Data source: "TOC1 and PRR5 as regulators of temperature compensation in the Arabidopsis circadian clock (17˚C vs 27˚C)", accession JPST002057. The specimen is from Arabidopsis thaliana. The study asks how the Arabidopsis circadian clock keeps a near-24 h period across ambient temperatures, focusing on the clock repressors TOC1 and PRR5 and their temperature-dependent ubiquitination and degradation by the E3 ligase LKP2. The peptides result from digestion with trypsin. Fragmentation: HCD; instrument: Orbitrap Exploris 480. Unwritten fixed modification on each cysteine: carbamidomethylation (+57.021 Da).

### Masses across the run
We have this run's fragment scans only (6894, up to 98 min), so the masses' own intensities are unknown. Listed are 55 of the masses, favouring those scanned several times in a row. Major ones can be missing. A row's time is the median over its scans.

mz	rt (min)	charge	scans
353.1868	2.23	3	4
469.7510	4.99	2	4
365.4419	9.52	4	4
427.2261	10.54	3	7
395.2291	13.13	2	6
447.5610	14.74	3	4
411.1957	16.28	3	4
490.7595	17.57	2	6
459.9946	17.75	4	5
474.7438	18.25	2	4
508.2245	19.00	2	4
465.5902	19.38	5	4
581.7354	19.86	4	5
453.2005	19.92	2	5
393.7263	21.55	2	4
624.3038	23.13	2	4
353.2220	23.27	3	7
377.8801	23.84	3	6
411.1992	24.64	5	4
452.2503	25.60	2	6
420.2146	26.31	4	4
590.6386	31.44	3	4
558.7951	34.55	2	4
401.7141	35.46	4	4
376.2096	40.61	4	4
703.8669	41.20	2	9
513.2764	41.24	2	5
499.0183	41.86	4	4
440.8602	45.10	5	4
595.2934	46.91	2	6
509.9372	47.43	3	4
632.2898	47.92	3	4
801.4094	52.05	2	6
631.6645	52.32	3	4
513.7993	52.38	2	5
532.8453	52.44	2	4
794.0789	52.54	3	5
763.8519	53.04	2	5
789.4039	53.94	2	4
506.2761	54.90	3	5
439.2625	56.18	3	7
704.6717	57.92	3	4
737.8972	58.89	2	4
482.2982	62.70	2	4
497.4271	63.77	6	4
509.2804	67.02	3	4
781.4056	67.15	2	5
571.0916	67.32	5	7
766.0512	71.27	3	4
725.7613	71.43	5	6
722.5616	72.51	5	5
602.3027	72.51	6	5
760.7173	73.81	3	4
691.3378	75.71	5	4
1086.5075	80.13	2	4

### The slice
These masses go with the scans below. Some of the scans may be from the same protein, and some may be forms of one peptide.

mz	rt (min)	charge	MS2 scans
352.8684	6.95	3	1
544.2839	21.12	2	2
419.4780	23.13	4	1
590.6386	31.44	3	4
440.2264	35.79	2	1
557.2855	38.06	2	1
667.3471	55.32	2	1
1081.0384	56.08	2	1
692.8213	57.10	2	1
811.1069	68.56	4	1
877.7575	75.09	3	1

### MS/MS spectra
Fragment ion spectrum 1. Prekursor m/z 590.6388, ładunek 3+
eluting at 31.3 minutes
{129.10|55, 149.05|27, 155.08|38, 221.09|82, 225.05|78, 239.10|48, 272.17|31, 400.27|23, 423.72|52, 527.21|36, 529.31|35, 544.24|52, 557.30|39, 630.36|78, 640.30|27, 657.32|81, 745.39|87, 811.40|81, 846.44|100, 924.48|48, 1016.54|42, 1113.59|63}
Interpretation: KGENDLPGLTDTEKPR
Reliability: almost certain, 99%
Peak assignments: y2 272.17 | y3 400.27 | y4 529.31 | y5 630.36 | y6 745.39 | y7 846.44 | y7(2+) 423.72 | y9 1016.54 | y10 1113.59 | y10(2+) 557.30 | b5 544.24 | b6 657.32 | b8 811.40 | b9 924.48 | b5-NH3 527.21 | b6-NH3 640.30 | int(PG) 155.08

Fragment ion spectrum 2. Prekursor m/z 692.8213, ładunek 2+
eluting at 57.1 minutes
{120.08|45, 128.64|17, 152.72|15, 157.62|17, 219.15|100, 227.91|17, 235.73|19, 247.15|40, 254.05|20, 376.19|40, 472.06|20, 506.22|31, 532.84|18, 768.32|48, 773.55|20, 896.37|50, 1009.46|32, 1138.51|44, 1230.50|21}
Interpretation: FVELQFDNCGR
Reliability: almost certain, 99%
Peak assignments: y4 506.22 | y6 768.32 | y7 896.37 | y8 1009.46 | y9 1138.51 | b2 247.15 | b3 376.19 | a2 219.15 | imm F 120.08

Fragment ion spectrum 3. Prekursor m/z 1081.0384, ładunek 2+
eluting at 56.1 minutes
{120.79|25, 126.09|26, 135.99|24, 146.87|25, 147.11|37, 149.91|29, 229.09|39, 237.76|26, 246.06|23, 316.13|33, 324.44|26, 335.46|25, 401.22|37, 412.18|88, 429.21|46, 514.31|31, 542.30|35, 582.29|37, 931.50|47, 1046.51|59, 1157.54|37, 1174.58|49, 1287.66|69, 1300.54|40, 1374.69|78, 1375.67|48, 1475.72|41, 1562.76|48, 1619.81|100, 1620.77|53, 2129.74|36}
Interpretation: ISGGNLGSTSLQDNNSQDLIK
Reliability: almost certain, 99%
Peak assignments: y1 147.11 | y8 931.50 | y9 1046.51 | y10 1174.58 | y11 1287.66 | y12 1374.69 | y13 1475.72 | y14 1562.76 | y15 1619.81 | b5 429.21 | b6 542.30 | y10-NH3 1157.54 | b5-NH3 412.18 | b7-NH3 582.29 | int(NN) 229.09 | int(NNS) 316.13

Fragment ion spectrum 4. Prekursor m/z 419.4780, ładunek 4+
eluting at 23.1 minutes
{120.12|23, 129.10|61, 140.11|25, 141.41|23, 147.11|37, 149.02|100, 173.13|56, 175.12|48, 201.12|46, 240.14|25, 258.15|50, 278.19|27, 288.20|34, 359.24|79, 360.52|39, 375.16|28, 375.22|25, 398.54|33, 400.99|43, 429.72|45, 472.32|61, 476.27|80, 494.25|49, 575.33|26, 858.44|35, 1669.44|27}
Interpretation: KKTDAQADEIVTVEK
Reliability: almost certain, 99%
Peak assignments: y1 147.11 | y3 375.22 | y4 476.27 | y5 575.33 | b2(2+) 129.10 | b8 858.44 | b8(2+) 429.72 | b9(2+) 494.25 | y2-H2O 258.15

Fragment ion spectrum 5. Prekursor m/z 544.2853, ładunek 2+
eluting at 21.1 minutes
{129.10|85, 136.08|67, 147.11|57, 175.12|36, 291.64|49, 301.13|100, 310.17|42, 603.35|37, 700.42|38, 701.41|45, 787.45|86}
Interpretation: HYSPPPVYK
Reliability: highly likely, 90%
Peak assignments: y1 147.11 | y2 310.17 | y5 603.35 | y6 700.42 | y7 787.45 | b2 301.13 | b5(2+) 291.64 | y1-H2O 129.10 | imm Y 136.08

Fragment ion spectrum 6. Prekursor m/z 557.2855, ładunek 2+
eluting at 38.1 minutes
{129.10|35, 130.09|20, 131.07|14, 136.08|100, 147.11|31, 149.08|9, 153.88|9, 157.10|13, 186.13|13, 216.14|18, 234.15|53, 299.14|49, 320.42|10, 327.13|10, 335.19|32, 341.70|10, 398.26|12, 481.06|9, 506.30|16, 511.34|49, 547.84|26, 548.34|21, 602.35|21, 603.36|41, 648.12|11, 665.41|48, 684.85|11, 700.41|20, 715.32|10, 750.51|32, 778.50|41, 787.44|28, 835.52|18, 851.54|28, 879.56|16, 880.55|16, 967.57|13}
Interpretation: YYSPPPVYK
Reliability: almost certain, 99%
Peak assignments: y1 147.11 | y4 506.30 | y5 603.36 | y6 700.41 | y7 787.44 | b2 327.13 | y1-H2O 129.10 | y1-NH3 130.09 | a2 299.14 | imm Y 136.08

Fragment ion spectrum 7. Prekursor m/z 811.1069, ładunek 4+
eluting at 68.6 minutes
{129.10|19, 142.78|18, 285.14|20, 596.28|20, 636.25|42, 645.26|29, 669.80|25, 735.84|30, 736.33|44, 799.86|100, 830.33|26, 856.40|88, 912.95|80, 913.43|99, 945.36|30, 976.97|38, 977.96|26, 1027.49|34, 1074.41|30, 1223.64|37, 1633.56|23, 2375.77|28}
Interpretation: HFEETGEDENTQLIEMFSHQTDREYR
Reliability: highly likely, 90%
Peak assignments: y9(2+) 596.28 | y12(2+) 799.86 | y13(2+) 856.40 | y14(2+) 912.95 | y15(2+) 976.97 | y16(2+) 1027.49 | b2 285.14 | b7 830.33 | b8 945.36 | b9 1074.41 | b11(2+) 645.26 | b11-H2O(2+) 636.25

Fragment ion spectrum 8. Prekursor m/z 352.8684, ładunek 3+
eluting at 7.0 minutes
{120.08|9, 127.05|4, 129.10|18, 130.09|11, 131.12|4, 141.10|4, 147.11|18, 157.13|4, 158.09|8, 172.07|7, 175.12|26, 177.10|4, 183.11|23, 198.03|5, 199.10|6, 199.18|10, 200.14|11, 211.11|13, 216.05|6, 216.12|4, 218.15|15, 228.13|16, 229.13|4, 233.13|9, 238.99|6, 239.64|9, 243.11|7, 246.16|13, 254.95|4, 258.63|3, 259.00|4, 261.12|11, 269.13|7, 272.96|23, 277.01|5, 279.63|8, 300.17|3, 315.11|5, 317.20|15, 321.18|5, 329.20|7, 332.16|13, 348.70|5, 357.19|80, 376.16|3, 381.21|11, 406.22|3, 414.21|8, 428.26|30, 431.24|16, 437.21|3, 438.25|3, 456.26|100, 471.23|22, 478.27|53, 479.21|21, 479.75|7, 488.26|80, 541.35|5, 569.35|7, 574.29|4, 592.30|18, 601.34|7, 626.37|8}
Interpretation: RAEVLGNAAR
Reliability: almost certain, 99%
Peak assignments: y1 175.12 | y2 246.16 | y3 317.20 | y4 431.24 | y4(2+) 216.12 | y5 488.26 | y6 601.34 | b3 357.19 | b4 456.26 | b5 569.35 | b6 626.37 | y1-NH3 158.09 | y2-NH3 229.13 | y3-NH3 300.17 | y4-NH3 414.21 | y5-NH3 471.23 | b4-H2O 438.25 | a3 329.20 | a4 428.26 | a5 541.35 | int(GN) 172.07 | int(GNA) 243.11

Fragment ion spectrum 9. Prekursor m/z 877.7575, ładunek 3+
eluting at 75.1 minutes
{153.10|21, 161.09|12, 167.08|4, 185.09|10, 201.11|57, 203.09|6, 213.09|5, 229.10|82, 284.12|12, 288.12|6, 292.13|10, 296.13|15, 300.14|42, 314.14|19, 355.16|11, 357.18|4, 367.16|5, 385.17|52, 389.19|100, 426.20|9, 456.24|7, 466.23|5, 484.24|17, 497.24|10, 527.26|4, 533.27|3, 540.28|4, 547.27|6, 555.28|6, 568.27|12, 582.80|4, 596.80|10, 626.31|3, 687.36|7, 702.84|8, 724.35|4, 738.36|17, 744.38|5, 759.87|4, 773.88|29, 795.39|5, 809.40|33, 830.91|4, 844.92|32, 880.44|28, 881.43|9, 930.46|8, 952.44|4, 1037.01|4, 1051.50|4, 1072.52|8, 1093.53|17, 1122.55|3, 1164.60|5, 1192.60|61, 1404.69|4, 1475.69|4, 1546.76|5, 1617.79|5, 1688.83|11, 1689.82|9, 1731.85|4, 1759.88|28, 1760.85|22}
Interpretation: AVEIHHGWYVPDAAAAAPSEAVPMAA
Reliability: almost certain, 99%
Peak assignments: y2 161.09 | y3 292.13 | y4 389.19 | b6 687.36 | b7 744.38 | b8 930.46 | b9 1093.53 | b9(2+) 547.27 | b10 1192.60 | b10(2+) 596.80 | b12 1404.69 | b12(2+) 702.84 | b13(2+) 738.36 | b14 1546.76 | b14(2+) 773.88 | b15 1617.79 | b15(2+) 809.40 | b16 1688.83 | b16(2+) 844.92 | b17 1759.88 | b17(2+) 880.44 | b20(2+) 1037.01 | b21(2+) 1072.52 | b2-H2O 153.10 | a10 1164.60 | int(PS-H2O) 167.08 | int(PS) 185.09 | int(PM-CO) 201.11 | int(MA) 203.09 | int(PD) 213.09 | int(PM) 229.10 | int(PDA) 284.12 | int(SEA) 288.12 | int(PSE-H2O) 296.13 | int(PMA) 300.14 | int(PSE) 314.14 | int(PDAA) 355.16 | int(APSE) 385.17 | int(PDAAA) 426.20 | int(PSEAV) 484.24 | int(PDAAAA) 497.24

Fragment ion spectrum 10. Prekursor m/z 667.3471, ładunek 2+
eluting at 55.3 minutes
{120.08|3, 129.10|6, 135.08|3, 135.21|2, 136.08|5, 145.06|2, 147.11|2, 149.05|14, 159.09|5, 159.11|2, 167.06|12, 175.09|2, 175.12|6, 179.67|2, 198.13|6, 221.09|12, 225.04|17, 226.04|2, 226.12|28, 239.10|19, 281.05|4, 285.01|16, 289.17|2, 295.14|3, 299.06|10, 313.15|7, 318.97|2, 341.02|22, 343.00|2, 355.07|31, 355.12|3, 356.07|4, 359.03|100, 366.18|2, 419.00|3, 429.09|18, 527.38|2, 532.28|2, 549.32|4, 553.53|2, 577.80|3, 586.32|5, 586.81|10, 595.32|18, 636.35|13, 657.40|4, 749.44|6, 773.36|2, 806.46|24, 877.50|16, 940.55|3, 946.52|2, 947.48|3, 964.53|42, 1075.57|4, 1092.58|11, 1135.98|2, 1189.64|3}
Interpretation: GSPQSAGLSFLNR
Reliability: almost certain, 99%
Peak assignments: y1 175.12 | y2 289.17 | y4 549.32 | y5 636.35 | y6 749.44 | y7 806.46 | y8 877.50 | y9 964.53 | y10 1092.58 | y11 1189.64 | y11(2+) 595.32 | b2 145.06 | y9-H2O 946.52 | y10-NH3 1075.57 | y11-H2O(2+) 586.32 | y11-NH3(2+) 586.81 | int(SPQ-H2O) 295.14 | int(SPQ) 313.15 | imm F 120.08

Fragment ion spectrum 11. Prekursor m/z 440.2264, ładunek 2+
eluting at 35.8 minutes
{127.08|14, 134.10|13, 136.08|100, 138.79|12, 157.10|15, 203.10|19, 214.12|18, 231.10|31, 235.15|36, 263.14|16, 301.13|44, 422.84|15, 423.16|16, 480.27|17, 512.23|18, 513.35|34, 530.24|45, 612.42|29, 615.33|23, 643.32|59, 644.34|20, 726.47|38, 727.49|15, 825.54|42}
Interpretation: not identified

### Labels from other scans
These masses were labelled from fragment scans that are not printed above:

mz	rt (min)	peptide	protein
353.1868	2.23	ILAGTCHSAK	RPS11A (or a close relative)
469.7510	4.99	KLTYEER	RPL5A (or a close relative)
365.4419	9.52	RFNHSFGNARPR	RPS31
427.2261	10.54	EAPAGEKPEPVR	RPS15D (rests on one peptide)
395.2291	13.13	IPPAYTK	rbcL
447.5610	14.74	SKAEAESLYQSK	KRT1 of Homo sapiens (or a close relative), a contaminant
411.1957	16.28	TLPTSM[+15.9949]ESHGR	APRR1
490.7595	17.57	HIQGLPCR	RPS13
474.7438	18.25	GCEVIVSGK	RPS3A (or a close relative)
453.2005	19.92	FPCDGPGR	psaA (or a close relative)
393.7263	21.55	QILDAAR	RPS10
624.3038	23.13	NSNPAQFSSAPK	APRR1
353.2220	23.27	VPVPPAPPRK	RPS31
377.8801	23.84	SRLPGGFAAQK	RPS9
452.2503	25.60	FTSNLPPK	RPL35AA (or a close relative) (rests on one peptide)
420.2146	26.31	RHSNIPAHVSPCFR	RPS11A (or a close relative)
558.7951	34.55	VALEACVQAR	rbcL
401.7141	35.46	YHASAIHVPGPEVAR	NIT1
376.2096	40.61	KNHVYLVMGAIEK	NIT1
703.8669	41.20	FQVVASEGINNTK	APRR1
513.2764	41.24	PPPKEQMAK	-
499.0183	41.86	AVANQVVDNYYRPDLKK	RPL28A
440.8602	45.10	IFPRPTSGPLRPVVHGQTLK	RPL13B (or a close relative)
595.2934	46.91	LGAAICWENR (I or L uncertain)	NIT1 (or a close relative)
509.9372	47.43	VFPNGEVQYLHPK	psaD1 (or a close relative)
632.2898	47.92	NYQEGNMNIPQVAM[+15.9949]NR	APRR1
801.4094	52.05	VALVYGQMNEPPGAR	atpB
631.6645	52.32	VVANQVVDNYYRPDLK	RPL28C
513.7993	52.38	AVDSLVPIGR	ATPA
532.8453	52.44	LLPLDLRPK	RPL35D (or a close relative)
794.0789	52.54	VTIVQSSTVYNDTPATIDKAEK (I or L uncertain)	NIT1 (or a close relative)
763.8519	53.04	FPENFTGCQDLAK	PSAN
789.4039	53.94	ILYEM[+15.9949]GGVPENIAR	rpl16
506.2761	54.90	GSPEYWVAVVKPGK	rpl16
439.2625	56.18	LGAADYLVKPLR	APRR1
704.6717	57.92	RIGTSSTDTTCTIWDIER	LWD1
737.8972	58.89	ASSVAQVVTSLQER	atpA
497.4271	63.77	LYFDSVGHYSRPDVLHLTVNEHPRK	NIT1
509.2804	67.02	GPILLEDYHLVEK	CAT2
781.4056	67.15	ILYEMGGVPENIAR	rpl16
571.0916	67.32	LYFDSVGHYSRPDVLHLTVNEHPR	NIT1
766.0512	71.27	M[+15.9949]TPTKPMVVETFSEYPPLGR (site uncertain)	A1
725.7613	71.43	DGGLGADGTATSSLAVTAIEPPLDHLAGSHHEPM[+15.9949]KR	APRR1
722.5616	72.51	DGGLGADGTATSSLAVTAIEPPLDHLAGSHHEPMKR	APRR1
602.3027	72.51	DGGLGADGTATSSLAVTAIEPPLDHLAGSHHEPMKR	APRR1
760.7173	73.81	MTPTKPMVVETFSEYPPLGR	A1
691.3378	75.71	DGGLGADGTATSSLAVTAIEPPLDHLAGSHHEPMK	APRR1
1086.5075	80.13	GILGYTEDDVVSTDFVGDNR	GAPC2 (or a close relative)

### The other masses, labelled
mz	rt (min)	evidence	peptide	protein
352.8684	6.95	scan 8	RAEVLGNAAR	XI-K (or a close relative)
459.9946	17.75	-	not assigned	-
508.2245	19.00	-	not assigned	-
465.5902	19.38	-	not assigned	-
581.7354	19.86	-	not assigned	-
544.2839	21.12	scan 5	HYSPPPVYK	EXT1
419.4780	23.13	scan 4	KKTDAQADEIVTVEK	RPS20
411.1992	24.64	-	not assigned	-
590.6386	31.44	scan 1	KGENDLPGLTDTEKPR	RPS6A
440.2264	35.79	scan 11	not assigned	-
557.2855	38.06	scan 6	YYSPPPVYK	EXT1
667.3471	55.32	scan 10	GSPQSAGLSFLNR	XI-K
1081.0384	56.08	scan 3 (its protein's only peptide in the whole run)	ISGGNLGSTSLQDNNSQDLIK	APRR7 (rests on one peptide)
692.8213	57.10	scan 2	FVELQFDNCGR	XI-K
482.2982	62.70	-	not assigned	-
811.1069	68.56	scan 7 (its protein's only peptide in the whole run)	HFEETGEDENTQLIEMFSHQTDREYR	PTAC12 (rests on one peptide)
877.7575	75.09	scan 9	AVEIHHGWYVPDAAAAAPSEAVPMAA	RPS20

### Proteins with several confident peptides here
- Scans 2, 8 and 10: 3 peptides of Myosin-17 (XI-K, F4K5J1). These scans cover residues 218-228, 731-740 and 1226-1238 of its 1531 residues. 1 of the peptides could also come from a close relative.
- Scans 4 and 9: 2 peptides of Small ribosomal subunit protein bS20c (RPS20, Q9ASV6). These scans cover residues 127-141 and 177-202 of its 202 residues.
- Scans 5 and 6: 2 peptides of Extensin-1 (EXT1, Q38913). These scans cover residues 32-40 and 80-88 of its 373 residues.